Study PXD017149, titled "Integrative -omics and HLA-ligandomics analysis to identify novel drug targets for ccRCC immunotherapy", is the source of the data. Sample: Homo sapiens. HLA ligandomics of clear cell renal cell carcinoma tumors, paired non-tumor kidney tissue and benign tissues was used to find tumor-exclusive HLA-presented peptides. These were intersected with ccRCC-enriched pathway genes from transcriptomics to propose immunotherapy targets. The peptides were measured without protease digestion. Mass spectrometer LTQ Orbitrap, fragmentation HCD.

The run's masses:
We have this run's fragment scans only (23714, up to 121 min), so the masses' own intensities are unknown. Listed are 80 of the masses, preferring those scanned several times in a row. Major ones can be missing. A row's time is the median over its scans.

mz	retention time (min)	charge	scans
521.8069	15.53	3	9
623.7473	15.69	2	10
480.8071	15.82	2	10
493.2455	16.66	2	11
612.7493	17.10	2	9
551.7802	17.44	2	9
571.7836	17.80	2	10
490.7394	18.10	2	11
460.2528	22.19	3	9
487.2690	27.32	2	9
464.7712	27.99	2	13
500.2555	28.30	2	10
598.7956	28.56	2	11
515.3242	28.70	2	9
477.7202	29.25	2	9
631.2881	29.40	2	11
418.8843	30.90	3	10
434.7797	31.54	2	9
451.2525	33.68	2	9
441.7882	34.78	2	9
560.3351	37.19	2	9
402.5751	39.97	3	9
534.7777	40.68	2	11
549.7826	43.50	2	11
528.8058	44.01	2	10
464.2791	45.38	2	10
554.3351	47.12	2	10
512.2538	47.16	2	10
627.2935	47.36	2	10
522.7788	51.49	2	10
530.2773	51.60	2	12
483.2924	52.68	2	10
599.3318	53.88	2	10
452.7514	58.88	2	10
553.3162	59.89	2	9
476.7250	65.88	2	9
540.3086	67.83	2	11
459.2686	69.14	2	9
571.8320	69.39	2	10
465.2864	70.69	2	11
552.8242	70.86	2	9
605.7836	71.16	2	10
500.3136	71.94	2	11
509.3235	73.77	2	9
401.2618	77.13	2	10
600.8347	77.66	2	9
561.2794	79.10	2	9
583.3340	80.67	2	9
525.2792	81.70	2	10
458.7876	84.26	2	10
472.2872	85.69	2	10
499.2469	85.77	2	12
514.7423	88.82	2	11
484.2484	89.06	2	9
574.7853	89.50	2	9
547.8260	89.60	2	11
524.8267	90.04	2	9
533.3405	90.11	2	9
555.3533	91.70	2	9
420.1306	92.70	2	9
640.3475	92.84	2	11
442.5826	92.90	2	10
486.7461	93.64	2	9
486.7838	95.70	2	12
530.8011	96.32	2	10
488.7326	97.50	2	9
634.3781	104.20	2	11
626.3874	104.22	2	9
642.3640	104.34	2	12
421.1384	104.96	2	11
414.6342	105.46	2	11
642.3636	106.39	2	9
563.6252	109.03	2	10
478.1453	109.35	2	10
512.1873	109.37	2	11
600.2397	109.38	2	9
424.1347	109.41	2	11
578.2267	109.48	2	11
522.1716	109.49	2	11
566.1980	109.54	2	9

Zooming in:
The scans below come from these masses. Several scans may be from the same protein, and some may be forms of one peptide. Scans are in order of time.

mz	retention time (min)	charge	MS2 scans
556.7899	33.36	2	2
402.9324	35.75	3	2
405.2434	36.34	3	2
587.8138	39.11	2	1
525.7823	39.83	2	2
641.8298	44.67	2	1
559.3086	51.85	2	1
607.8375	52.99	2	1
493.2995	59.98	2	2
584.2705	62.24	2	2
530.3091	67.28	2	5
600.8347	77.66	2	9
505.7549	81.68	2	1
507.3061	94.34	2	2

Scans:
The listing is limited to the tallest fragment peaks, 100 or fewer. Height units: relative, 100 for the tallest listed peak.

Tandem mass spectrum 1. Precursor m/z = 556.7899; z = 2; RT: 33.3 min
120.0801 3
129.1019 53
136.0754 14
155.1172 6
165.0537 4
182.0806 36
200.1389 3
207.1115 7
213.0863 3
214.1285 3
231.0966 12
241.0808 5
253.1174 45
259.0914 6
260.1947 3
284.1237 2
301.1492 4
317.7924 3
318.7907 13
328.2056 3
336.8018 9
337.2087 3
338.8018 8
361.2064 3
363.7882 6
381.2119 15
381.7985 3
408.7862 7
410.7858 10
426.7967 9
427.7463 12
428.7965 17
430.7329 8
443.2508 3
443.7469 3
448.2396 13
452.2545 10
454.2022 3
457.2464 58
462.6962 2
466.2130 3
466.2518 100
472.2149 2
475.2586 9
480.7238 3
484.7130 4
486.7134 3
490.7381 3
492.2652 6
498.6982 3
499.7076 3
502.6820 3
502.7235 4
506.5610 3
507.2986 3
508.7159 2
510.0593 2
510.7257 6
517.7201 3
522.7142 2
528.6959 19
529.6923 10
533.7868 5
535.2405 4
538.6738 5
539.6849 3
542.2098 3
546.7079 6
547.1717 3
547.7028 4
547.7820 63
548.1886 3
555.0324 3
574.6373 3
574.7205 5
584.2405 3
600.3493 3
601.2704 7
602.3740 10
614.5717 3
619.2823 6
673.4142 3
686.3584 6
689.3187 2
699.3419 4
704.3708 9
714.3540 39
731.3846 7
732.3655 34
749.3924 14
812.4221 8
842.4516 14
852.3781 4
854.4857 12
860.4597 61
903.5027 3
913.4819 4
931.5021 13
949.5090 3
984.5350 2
Sequences that fit:
* EEGRFLKAY - 0.99
What each peak is: 120.0801 (imm(F)) | 136.0754 (imm(Y)) | 182.0806 (y1) | 200.1389 (int KA) | 214.1285 (int GR) | 231.0966 (a2) | 241.0808 (b2-18) | 253.1174 (y2) | 259.0914 (b2) | 381.2119 (y3) | 427.7463 (y7(2+)) | 430.7329 (b7(2+)) | 454.2022 (b4-18) | 457.2464 (b8-18(2+)) | 466.2518 (b8(2+)) | 472.2149 (b4) | 492.2652 (y8(2+)) | 547.7820 (precursor-18(2+)) | 601.2704 (b5-18) | 619.2823 (b5) | 704.3708 (a6) | 714.3540 (b6-18) | 732.3655 (b6) | 842.4516 (b7-18) | 854.4857 (y7) | 860.4597 (b7) | 903.5027 (a8) | 913.4819 (b8-18) | 931.5021 (b8)

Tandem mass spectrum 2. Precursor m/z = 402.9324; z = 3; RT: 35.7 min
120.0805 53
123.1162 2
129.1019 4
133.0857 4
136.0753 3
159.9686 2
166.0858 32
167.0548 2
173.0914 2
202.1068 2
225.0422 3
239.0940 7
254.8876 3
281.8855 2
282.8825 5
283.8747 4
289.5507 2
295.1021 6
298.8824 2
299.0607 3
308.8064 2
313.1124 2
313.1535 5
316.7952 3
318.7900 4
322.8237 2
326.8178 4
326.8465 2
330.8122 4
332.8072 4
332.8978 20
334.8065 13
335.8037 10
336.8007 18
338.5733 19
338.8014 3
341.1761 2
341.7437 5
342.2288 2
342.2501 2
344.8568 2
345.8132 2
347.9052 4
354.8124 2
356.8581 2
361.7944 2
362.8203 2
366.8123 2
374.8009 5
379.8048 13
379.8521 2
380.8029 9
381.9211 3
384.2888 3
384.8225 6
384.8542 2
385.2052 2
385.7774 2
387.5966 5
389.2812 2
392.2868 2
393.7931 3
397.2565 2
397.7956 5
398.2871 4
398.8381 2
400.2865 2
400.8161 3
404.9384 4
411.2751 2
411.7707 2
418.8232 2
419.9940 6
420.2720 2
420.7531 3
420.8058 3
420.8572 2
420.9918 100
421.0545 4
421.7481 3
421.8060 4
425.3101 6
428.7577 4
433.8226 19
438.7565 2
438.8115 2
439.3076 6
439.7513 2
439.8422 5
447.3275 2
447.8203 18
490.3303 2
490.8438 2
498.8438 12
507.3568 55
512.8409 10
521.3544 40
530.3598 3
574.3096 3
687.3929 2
Sequences that fit:
* KRLKRIVFF - 0.98
What each peak is: 120.0805 (imm(F)) | 166.0858 (y1) | 313.1535 (y2) | 341.7437 (b5(2+)) | 389.2812 (b6-18(2+)) | 397.2565 (precursor-17(3+)) | 398.2871 (b3) | 438.8115 (b7-18(2+)) | 439.3076 (b7-17(2+)) | 447.8203 (b7(2+)) | 512.8409 (b8-17(2+)) | 521.3544 (b8(2+))

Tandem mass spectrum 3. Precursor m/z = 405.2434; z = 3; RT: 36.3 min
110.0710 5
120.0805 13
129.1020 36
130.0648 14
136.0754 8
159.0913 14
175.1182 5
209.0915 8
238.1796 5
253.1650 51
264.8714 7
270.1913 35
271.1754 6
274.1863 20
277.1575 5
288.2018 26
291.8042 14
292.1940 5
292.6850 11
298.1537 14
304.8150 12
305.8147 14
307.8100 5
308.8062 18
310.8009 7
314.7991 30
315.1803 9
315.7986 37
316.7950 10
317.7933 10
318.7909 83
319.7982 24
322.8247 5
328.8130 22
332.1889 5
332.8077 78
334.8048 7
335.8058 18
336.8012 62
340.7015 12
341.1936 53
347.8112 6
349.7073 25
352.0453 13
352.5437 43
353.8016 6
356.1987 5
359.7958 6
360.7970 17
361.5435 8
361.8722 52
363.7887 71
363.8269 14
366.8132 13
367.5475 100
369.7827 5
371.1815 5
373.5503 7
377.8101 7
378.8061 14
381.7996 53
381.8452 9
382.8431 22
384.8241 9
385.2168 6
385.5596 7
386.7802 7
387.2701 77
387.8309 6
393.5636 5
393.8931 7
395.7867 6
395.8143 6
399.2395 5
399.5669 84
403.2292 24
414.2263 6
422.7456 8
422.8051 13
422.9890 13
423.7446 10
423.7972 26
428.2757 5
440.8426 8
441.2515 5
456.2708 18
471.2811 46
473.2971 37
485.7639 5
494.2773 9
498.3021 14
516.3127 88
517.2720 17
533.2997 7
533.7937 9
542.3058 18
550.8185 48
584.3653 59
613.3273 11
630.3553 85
Sequences that fit:
* IRWKNEVRI - 0.99
What each peak is: 159.0913 (imm(W)) | 253.1650 (b2-17) | 270.1913 (b2) | 271.1754 (y2-17) | 288.2018 (y2) | 292.6850 (b4(2+)) | 340.7015 (b5-18(2+)) | 341.1936 (b5-17(2+)) | 349.7073 (b5(2+)) | 367.5475 (y8(3+)) | 385.2168 (int EVR) | 387.2701 (y3) | 399.2395 (precursor-18(3+)) | 399.5669 (precursor-17(3+)) | 414.2263 (b6(2+)) | 428.2757 (a3) | 456.2708 (b3) | 471.2811 (int RWK) | 498.3021 (y4-18) | 516.3127 (y4) | 533.2997 (b8-17(2+)) | 542.3058 (y8-17(2+)) | 550.8185 (y8(2+)) | 584.3653 (b4) | 613.3273 (y5-17) | 630.3553 (y5)

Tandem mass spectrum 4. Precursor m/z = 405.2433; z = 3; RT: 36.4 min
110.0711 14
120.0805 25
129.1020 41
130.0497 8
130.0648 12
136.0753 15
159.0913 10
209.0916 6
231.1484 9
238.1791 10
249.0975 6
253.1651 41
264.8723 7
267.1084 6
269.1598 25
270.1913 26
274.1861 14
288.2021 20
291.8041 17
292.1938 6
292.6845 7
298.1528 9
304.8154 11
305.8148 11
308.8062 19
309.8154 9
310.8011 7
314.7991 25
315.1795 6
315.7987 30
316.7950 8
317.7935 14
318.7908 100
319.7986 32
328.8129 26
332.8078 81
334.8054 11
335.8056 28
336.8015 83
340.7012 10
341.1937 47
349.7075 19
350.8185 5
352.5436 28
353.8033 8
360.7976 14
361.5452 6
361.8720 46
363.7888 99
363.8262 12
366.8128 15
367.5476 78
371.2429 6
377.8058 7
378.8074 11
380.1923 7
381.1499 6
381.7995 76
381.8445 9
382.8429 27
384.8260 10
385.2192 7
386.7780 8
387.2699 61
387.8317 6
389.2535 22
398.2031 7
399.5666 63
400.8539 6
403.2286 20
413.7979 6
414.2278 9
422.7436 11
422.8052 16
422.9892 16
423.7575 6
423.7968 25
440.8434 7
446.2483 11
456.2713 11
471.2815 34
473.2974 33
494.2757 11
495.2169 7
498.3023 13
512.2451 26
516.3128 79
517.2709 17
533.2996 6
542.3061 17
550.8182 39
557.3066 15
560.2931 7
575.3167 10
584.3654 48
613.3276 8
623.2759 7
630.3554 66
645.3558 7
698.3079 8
The same precursor as scan 3 and at about the same time. Shared peaks include that scan's b5(2+), b6(2+), y2, y3, y4, y5, y8(2+) and y8(3+).
Sequences that fit:
* IRWKNEVRI - 0.99
What each peak is: 159.0913 (imm(W)) | 253.1651 (b2-17) | 270.1913 (b2) | 288.2021 (y2) | 292.6845 (b4(2+)) | 340.7012 (b5-18(2+)) | 341.1937 (b5-17(2+)) | 349.7075 (b5(2+)) | 367.5476 (y8(3+)) | 385.2192 (int EVR) | 387.2699 (y3) | 399.5666 (precursor-17(3+)) | 414.2278 (b6(2+)) | 456.2713 (b3) | 471.2815 (int RWK) | 498.3023 (y4-18) | 516.3128 (y4) | 533.2996 (b8-17(2+)) | 542.3061 (y8-17(2+)) | 550.8182 (y8(2+)) | 584.3654 (b4) | 613.3276 (y5-17) | 630.3554 (y5)

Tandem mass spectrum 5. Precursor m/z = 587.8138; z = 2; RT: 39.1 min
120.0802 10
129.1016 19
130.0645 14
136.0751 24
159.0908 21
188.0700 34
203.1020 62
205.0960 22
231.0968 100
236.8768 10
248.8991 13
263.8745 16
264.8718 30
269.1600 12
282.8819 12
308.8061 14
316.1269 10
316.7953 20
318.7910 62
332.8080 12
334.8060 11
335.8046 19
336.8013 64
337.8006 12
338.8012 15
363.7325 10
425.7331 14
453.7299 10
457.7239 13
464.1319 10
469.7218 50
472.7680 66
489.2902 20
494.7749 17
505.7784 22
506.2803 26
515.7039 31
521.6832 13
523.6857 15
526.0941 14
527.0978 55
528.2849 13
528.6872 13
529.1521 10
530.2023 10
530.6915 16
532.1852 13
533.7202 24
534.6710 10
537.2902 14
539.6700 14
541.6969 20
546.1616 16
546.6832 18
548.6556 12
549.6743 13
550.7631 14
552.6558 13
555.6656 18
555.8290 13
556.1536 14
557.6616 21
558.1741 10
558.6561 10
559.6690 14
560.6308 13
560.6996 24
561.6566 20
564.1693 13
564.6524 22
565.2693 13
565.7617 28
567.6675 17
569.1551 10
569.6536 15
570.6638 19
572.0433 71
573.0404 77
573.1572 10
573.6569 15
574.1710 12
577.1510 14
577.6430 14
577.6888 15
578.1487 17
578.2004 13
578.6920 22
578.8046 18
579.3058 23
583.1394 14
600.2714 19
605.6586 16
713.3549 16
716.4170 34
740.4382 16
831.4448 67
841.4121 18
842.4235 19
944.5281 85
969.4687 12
Sequences that fit:
* TELDQVRKW - 0.99
What each peak is: 159.0908 (imm(W)) | 203.1020 (a2) | 205.0960 (y1) | 231.0968 (b2) | 472.7680 (y7(2+)) | 489.2902 (y3) | 528.2849 (y8-18(2+)) | 537.2902 (y8(2+)) | 578.8046 (precursor-18(2+)) | 579.3058 (precursor-18(2+) M+1) | 716.4170 (y5) | 831.4448 (y6) | 944.5281 (y7)
Another precursor seems to contribute: REANELQQW, charge 2, m/z 587.29; its peaks: 600.2714 (b5) | 713.3549 (b6) | 841.4121 (b7) | 969.4687 (b8)

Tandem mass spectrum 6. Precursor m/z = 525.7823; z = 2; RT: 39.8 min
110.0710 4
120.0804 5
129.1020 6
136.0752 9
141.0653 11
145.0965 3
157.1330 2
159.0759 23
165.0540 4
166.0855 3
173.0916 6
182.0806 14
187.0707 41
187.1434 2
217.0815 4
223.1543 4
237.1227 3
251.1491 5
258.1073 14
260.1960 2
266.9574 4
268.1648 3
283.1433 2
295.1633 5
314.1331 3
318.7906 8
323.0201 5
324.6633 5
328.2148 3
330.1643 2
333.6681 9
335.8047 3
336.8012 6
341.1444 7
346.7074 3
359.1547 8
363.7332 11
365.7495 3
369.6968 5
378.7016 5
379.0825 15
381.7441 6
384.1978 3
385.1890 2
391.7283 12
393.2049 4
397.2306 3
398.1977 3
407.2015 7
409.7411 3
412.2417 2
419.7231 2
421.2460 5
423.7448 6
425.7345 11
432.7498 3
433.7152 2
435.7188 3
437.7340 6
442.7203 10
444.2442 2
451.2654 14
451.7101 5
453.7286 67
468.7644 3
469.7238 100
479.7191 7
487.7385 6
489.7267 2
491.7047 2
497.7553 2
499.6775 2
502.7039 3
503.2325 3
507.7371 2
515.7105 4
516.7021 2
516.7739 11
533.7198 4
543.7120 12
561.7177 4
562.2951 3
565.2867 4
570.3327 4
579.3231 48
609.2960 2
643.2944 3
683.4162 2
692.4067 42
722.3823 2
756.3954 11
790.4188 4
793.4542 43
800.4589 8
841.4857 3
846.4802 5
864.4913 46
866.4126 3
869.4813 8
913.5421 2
Sequences that fit:
* GEATLQRIY - 0.99
What each peak is: 136.0752 (imm(Y)) | 145.0965 (int AT-28) | 159.0759 (a2) | 173.0916 (int AT) | 182.0806 (y1) | 187.0707 (b2) | 258.1073 (b3) | 295.1633 (y2) | 341.1444 (b4-18) | 346.7074 (y5(2+)) | 359.1547 (b4) | 369.6968 (b7-18(2+)) | 378.7016 (b7(2+)) | 397.2306 (y6(2+)) | 423.7448 (y7-18(2+)) | 432.7498 (y7(2+)) | 451.2654 (y3) | 516.7739 (precursor-18(2+)) | 562.2951 (y4-17) | 579.3231 (y4) | 692.4067 (y5) | 756.3954 (b7) | 793.4542 (y6) | 841.4857 (a8) | 846.4802 (y7-18) | 864.4913 (y7) | 869.4813 (b8)

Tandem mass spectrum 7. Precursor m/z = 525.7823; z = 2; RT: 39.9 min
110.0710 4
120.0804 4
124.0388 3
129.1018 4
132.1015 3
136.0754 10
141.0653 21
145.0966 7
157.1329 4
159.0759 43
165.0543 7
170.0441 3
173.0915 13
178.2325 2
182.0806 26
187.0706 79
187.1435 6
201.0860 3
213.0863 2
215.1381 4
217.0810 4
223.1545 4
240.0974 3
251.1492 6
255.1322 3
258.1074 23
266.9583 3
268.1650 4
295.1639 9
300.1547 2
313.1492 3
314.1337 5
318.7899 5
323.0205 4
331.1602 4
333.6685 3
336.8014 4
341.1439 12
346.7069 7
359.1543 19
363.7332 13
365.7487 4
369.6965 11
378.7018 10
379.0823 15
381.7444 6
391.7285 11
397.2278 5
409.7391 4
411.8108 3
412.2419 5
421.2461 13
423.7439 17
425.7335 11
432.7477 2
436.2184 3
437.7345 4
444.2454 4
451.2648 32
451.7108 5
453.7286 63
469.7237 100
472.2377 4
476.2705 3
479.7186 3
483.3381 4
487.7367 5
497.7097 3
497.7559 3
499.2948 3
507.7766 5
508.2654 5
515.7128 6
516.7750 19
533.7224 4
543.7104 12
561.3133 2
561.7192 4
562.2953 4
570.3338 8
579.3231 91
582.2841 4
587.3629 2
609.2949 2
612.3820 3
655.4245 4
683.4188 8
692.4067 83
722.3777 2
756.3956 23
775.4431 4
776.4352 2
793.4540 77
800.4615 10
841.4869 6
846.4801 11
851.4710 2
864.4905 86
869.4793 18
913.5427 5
Same precursor as scan 6 and at about the same time. Shared peaks include that scan's y3, y4, y5, y5(2+), y6, y6(2+), y7 and y7(2+).
Sequences that fit:
* GEATLQRIY - 0.99
What each peak is: 136.0754 (imm(Y)) | 145.0966 (int AT-28) | 159.0759 (a2) | 173.0915 (int AT) | 182.0806 (y1) | 187.0706 (b2) | 187.1435 (int TL-28) | 201.0860 (int EA) | 215.1381 (int TL) | 240.0974 (b3-18) | 258.1074 (b3) | 295.1639 (y2) | 331.1602 (a4) | 341.1439 (b4-18) | 346.7069 (y5(2+)) | 359.1543 (b4) | 369.6965 (b7-18(2+)) | 378.7018 (b7(2+)) | 397.2278 (y6(2+)) | 423.7439 (y7-18(2+)) | 432.7477 (y7(2+)) | 444.2454 (a5) | 451.2648 (y3) | 472.2377 (b5) | 499.2948 (int TLQR) | 516.7750 (precursor-18(2+)) | 561.3133 (y4-18) | 562.2953 (y4-17) | 579.3231 (y4) | 582.2841 (b6-18) | 692.4067 (y5) | 756.3956 (b7) | 775.4431 (y6-18) | 793.4540 (y6) | 841.4869 (a8) | 846.4801 (y7-18) | 851.4710 (b8-18) | 864.4905 (y7) | 869.4793 (b8)

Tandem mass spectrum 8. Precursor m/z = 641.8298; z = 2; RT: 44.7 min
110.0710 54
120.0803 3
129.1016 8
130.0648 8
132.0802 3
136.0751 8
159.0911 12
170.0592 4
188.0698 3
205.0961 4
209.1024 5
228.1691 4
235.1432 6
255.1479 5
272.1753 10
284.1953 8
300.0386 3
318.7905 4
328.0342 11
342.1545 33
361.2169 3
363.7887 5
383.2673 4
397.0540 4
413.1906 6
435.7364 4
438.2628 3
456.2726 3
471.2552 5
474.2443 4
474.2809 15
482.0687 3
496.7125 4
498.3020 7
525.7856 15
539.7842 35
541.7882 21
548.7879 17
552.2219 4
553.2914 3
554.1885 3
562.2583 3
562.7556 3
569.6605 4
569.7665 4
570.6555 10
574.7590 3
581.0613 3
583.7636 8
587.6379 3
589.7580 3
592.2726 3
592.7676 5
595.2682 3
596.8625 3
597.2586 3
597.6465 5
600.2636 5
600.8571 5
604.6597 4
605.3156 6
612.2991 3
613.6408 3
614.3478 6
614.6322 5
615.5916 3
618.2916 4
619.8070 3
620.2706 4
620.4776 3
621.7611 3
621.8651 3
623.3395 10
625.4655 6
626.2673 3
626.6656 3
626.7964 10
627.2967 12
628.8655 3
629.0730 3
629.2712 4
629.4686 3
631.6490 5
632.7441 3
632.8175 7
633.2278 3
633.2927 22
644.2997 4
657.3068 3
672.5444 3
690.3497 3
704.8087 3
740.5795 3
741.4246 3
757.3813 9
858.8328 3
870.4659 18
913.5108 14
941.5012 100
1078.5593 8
Sequences that fit:
* AEARSEILAHW - 0.99
What each peak is: 110.0710 (imm(H)) | 159.0911 (imm(W)) | 205.0961 (y1) | 209.1024 (int AH) | 342.1545 (y2) | 413.1906 (y3) | 435.7364 (b8(2+)) | 471.2552 (b9(2+)) | 539.7842 (b10(2+)) | 541.7882 (y9(2+)) | 632.8175 (precursor-18(2+)) | 644.2997 (b6) | 757.3813 (b7) | 870.4659 (b8) | 913.5108 (a9) | 941.5012 (b9) | 1078.5593 (b10)

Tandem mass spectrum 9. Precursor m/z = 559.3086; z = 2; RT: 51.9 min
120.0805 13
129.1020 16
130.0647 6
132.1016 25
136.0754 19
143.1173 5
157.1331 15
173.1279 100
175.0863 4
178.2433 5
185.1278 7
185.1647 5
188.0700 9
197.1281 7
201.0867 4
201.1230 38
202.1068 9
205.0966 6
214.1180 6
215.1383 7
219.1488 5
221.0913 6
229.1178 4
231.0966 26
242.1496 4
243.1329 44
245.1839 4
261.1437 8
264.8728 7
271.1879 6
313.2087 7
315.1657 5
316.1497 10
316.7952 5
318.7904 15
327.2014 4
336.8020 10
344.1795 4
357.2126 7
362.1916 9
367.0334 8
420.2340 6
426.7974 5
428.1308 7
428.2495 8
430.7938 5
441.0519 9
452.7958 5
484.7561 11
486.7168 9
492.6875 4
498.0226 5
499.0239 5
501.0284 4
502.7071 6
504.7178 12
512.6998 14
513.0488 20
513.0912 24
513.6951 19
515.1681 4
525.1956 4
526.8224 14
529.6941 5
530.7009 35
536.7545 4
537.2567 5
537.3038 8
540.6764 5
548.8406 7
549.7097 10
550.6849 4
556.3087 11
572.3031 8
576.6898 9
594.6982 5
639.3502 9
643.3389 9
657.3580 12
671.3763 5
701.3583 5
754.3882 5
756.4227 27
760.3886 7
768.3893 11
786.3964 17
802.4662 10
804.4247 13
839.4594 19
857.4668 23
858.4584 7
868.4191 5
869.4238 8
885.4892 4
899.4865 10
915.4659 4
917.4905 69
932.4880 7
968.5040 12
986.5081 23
Sequences that fit:
* SLDGKAALTEL - 0.99
What each peak is: 132.1016 (y1) | 157.1331 (int AL-28) | 173.1279 (a2) | 185.1278 (int AL) | 197.1281 (int LT-18) | 201.1230 (b2) | 215.1383 (int LT) | 229.1178 (int LD) | 231.0966 (int TE) | 243.1329 (y2-18) | 261.1437 (y2) | 316.1497 (b3) | 344.1795 (y3-18) | 357.2126 (int AALT) | 362.1916 (y3) | 420.2340 (b9-18(2+)) | 484.7561 (b10-18(2+)) | 572.3031 (b6) | 643.3389 (b7) | 756.4227 (b8) | 802.4662 (y8) | 839.4594 (b9-18) | 857.4668 (b9) | 899.4865 (y9-18) | 917.4905 (y9) | 968.5040 (b10-18) | 986.5081 (b10)

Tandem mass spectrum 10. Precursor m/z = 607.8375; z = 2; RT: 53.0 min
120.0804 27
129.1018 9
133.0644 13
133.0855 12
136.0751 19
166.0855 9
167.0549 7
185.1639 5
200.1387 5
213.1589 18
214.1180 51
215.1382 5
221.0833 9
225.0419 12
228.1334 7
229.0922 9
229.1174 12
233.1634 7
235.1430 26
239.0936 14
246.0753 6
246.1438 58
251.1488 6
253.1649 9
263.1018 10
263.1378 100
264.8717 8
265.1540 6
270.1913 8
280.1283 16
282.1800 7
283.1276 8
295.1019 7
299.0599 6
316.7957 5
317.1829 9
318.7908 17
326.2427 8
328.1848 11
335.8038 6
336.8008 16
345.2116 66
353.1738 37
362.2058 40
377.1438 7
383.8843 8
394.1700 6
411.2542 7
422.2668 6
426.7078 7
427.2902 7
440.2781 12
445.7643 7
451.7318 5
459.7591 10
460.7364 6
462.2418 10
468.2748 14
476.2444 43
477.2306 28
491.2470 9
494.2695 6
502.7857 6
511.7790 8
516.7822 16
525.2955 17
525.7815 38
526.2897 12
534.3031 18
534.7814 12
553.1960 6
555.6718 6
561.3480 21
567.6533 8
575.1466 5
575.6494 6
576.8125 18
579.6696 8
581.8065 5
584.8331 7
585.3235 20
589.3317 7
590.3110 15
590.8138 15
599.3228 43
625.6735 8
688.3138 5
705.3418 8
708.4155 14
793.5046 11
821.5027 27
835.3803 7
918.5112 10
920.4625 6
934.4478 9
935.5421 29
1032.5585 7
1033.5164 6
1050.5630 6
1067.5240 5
Sequences that fit:
* LRYKFLNNF - 0.99
What each peak is: 120.0804 (imm(F)) | 136.0751 (imm(Y)) | 166.0855 (y1) | 253.1649 (b2-17) | 263.1018 (y2-17) | 270.1913 (b2) | 280.1283 (y2) | 377.1438 (y3-17) | 394.1700 (y3) | 411.2542 (b6(2+)) | 459.7591 (b7-17(2+)) | 468.2748 (b7(2+)) | 516.7822 (b8-17(2+)) | 525.2955 (b8(2+)) | 561.3480 (b4) | 599.3228 (precursor-17(2+)) | 708.4155 (b5) | 793.5046 (a6) | 821.5027 (b6) | 918.5112 (b7-17) | 935.5421 (b7) | 1032.5585 (b8-17)

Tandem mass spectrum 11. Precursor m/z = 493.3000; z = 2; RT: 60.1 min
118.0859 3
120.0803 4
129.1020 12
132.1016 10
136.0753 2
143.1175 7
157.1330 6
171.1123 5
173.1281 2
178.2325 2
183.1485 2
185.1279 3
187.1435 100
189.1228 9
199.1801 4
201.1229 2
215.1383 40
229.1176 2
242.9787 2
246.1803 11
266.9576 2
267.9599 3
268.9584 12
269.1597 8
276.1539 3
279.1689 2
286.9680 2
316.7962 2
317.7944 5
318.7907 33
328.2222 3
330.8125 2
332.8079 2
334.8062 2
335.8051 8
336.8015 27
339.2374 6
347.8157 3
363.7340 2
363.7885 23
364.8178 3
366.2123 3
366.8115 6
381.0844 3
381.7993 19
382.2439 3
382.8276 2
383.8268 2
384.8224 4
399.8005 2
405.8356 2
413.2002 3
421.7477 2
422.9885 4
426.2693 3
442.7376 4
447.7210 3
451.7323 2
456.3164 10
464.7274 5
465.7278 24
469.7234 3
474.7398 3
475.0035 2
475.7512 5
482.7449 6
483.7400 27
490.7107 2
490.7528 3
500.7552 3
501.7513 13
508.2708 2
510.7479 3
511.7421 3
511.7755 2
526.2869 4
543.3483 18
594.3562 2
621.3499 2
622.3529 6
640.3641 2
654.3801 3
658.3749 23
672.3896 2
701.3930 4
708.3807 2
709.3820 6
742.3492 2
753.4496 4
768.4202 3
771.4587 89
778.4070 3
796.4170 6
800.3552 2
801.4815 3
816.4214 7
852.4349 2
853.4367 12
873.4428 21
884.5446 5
Sequences that fit:
* TLLDSPIKV - 0.99
What each peak is: 118.0859 (y1) | 187.1435 (a2) | 215.1383 (b2) | 246.1803 (y2) | 328.2222 (b3) | 339.2374 (int PIK) | 413.2002 (int LDSP) | 426.2693 (int SPIK) | 456.3164 (y4) | 543.3483 (y5) | 640.3641 (y6-18) | 658.3749 (y6) | 753.4496 (y7-18) | 771.4587 (y7) | 884.5446 (y8)
Another precursor seems to contribute: GRFFLSSGL, charge 2, m/z 492.27; its peaks: 132.1016 (y1) | 189.1228 (y2) | 276.1539 (y3) | 621.3499 (b5) | 708.3807 (b6) | 852.4349 (b8)

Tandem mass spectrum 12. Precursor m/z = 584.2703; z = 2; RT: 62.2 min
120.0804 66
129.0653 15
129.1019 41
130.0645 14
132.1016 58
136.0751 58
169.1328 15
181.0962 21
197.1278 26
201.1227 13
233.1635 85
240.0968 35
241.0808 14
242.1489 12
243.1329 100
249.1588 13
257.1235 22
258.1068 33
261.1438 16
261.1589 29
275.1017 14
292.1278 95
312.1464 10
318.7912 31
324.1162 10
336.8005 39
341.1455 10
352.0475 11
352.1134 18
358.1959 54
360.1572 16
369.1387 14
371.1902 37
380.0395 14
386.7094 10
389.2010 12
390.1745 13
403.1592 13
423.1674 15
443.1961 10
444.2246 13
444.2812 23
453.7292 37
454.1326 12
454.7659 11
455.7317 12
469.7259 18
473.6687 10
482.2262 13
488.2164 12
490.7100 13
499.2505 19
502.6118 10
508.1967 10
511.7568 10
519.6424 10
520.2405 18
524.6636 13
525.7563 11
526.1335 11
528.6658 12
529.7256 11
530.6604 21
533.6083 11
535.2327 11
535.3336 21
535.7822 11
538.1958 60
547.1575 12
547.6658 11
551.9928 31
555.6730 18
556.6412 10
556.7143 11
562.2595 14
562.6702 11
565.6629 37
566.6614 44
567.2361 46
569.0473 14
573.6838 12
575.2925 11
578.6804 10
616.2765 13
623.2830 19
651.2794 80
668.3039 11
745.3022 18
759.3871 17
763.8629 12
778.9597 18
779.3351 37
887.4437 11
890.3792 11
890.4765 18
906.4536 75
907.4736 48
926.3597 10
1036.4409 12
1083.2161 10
Sequences that fit:
* YQMDIQQEL - 0.99
What each peak is: 132.1016 (y1) | 136.0751 (imm(Y)) | 243.1329 (y2-18) | 261.1438 (y2) | 275.1017 (b2-17) | 292.1278 (b2) | 360.1572 (int MDI) | 371.1902 (y3-18) | 389.2010 (y3) | 423.1674 (b3) | 488.2164 (int QMDI) | 499.2505 (y4-18) | 538.1958 (b4) | 623.2830 (a5) | 651.2794 (b5) | 779.3351 (b6) | 890.3792 (b7-17) | 1036.4409 (b8)

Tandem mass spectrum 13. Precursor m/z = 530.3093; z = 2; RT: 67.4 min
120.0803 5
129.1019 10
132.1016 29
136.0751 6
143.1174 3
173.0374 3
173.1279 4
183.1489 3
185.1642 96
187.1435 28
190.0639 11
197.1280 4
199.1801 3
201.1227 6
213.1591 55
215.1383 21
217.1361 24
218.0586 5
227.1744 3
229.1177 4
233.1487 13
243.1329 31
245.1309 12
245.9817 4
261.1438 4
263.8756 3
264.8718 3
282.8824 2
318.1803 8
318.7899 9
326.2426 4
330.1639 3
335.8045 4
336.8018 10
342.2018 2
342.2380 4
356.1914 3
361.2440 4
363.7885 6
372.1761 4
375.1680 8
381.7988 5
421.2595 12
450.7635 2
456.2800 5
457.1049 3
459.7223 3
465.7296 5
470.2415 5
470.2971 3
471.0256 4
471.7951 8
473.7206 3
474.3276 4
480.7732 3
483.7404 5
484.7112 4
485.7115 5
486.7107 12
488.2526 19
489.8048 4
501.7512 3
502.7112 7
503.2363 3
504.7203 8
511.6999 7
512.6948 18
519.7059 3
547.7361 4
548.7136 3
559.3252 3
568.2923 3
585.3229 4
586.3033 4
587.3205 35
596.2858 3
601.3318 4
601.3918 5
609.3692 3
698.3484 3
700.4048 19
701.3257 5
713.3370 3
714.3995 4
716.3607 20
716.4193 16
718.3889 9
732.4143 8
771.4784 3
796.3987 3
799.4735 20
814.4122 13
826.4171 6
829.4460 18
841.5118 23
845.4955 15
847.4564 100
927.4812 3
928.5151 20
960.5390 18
Sequences that fit:
* VLMDKLVEL - 0.99
What each peak is: 132.1016 (y1) | 185.1642 (a2) | 201.1227 (int VE-28) | 213.1591 (b2) | 217.1361 (int LM-28) | 229.1177 (int VE) | 243.1329 (y2-18) | 245.1309 (int LM) | 261.1438 (y2) | 342.2018 (y3-18) | 375.1680 (int MDK) | 456.2800 (int DKLV) | 470.2971 (int KLVE) | 480.7732 (y8(2+)) | 488.2526 (int LMDK) | 559.3252 (a5) | 587.3205 (b5) | 601.3918 (y5) | 700.4048 (b6) | 716.4193 (y6) | 771.4784 (a7) | 799.4735 (b7) | 829.4460 (y7-18) | 847.4564 (y7) | 928.5151 (b8) | 960.5390 (y8)

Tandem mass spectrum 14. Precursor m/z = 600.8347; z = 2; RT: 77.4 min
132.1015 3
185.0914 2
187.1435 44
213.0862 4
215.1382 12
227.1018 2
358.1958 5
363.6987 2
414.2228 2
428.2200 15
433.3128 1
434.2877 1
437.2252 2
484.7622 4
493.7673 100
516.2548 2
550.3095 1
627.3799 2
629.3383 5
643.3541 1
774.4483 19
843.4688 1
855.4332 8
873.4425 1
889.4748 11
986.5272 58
Sequences that fit:
* TLPDFRLPEI - 0.99
What each peak is: 132.1015 (y1) | 185.0914 (int PD-28) | 187.1435 (a2) | 213.0862 (int PD) | 215.1382 (b2) | 227.1018 (int PE) | 358.1958 (y3) | 484.7622 (y8-18(2+)) | 493.7673 (y8(2+)) | 516.2548 (int PDFR) | 550.3095 (y9(2+)) | 627.3799 (y5) | 629.3383 (int PDFRL) | 774.4483 (y6) | 843.4688 (b7) | 889.4748 (y7) | 986.5272 (y8)

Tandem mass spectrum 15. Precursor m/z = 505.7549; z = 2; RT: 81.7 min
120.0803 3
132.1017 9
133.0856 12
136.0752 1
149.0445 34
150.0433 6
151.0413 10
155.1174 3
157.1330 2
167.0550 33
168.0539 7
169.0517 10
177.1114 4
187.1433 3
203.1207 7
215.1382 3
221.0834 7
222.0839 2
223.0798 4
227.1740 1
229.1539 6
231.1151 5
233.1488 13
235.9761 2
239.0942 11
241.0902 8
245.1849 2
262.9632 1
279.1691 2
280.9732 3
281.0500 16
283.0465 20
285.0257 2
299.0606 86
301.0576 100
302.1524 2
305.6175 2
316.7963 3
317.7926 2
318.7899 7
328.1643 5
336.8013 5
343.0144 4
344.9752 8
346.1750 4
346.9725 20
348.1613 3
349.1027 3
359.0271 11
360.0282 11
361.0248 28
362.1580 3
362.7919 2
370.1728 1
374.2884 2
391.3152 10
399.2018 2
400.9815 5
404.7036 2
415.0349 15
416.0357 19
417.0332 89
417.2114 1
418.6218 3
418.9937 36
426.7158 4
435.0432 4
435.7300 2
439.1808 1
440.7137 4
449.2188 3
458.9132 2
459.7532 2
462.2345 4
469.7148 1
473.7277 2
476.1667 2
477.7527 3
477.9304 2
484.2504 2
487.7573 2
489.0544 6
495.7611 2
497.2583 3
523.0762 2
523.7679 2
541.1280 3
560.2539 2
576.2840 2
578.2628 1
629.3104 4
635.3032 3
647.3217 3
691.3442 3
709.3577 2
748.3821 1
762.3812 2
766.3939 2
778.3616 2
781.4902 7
Sequences that fit:
* VMAPFTMTI - 0.90
What each peak is: 120.0803 (imm(F)) | 132.1017 (y1) | 203.1207 (a2) | 215.1382 (y2-18) | 231.1151 (b2) | 233.1488 (y2) | 302.1524 (b3) | 346.1750 (y3-18) | 399.2018 (b4) | 629.3104 (b6-18) | 647.3217 (b6) | 691.3442 (y6-18) | 709.3577 (y6) | 762.3812 (y7-18) | 778.3616 (b7)

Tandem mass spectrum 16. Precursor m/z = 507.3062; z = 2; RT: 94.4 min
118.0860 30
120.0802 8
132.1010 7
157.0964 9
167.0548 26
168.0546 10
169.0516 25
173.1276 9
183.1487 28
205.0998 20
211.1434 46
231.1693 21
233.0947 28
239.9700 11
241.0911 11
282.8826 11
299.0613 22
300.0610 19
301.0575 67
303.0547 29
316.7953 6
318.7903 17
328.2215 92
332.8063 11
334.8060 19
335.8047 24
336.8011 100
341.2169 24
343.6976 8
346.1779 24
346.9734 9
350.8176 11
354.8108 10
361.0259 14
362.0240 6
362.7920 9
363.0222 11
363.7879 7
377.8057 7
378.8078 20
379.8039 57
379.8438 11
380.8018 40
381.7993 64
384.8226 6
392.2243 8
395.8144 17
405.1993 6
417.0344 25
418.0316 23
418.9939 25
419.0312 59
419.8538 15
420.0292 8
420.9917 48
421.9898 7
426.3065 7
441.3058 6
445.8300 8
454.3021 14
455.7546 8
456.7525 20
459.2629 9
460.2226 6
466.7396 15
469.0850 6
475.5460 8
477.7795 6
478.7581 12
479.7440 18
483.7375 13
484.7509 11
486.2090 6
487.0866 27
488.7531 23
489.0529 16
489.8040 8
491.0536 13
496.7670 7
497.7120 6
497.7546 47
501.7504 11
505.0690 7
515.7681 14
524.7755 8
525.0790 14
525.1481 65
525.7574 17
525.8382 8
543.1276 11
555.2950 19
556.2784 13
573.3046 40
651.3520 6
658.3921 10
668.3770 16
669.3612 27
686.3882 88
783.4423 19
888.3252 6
Sequences that fit:
* TMLLNIPLV - 0.99
What each peak is: 118.0860 (y1) | 205.0998 (a2) | 231.1693 (y2) | 233.0947 (b2) | 328.2215 (y3) | 341.2169 (int LLN) | 346.1779 (b3) | 441.3058 (y4) | 454.3021 (int LLNI) | 459.2629 (b4) | 555.2950 (b5-18) | 556.2784 (b5-17) | 573.3046 (b5) | 658.3921 (a6) | 668.3770 (b6-18) | 669.3612 (b6-17) | 686.3882 (b6) | 783.4423 (b7)

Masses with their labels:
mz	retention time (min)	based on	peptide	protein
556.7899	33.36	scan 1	EEGRFLKAY	RNF213
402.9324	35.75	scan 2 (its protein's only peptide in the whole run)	KRLKRIVFF	MAF1 (rests on one peptide)
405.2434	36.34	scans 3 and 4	IRWKNEVRI	APOB
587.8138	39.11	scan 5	TELDQVRKW	EIF3M
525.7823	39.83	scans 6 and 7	GEATLQRIY	APOB
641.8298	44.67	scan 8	AEARSEILAHW	APOB
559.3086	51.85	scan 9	SLDGKAALTEL	APOB
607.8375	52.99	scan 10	LRYKFLNNF	GBE1
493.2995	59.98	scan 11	TLLDSPIKV	APOB
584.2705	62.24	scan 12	YQMDIQQEL	APOB
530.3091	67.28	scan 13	VLMDKLVEL	APOB
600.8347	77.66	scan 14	TLPDFRLPEI	APOB
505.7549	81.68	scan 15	VMAPFTMTI	APOB
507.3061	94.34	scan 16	TMLLNIPLV	RNF213

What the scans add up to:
- Scans 1 and 16: 2 peptides of E3 ubiquitin-protein ligase RNF213 (RNF213, Q63HN8). These scans cover residues 3672-3680 and 4200-4208 of its 5207 residues.
- Scans 3, 4, 6, 7, 8, 9, 11, 12, 13, 14 and 15: 9 peptides of Apolipoprotein B-100 (APOB, P04114). These scans cover residues 1131-1141, 1698-1708, 1899-1907, 2018-2026, 2356-2364, 2524-2532, 2707-2716, 3552-3560 and 3631-3639 of its 4563 residues.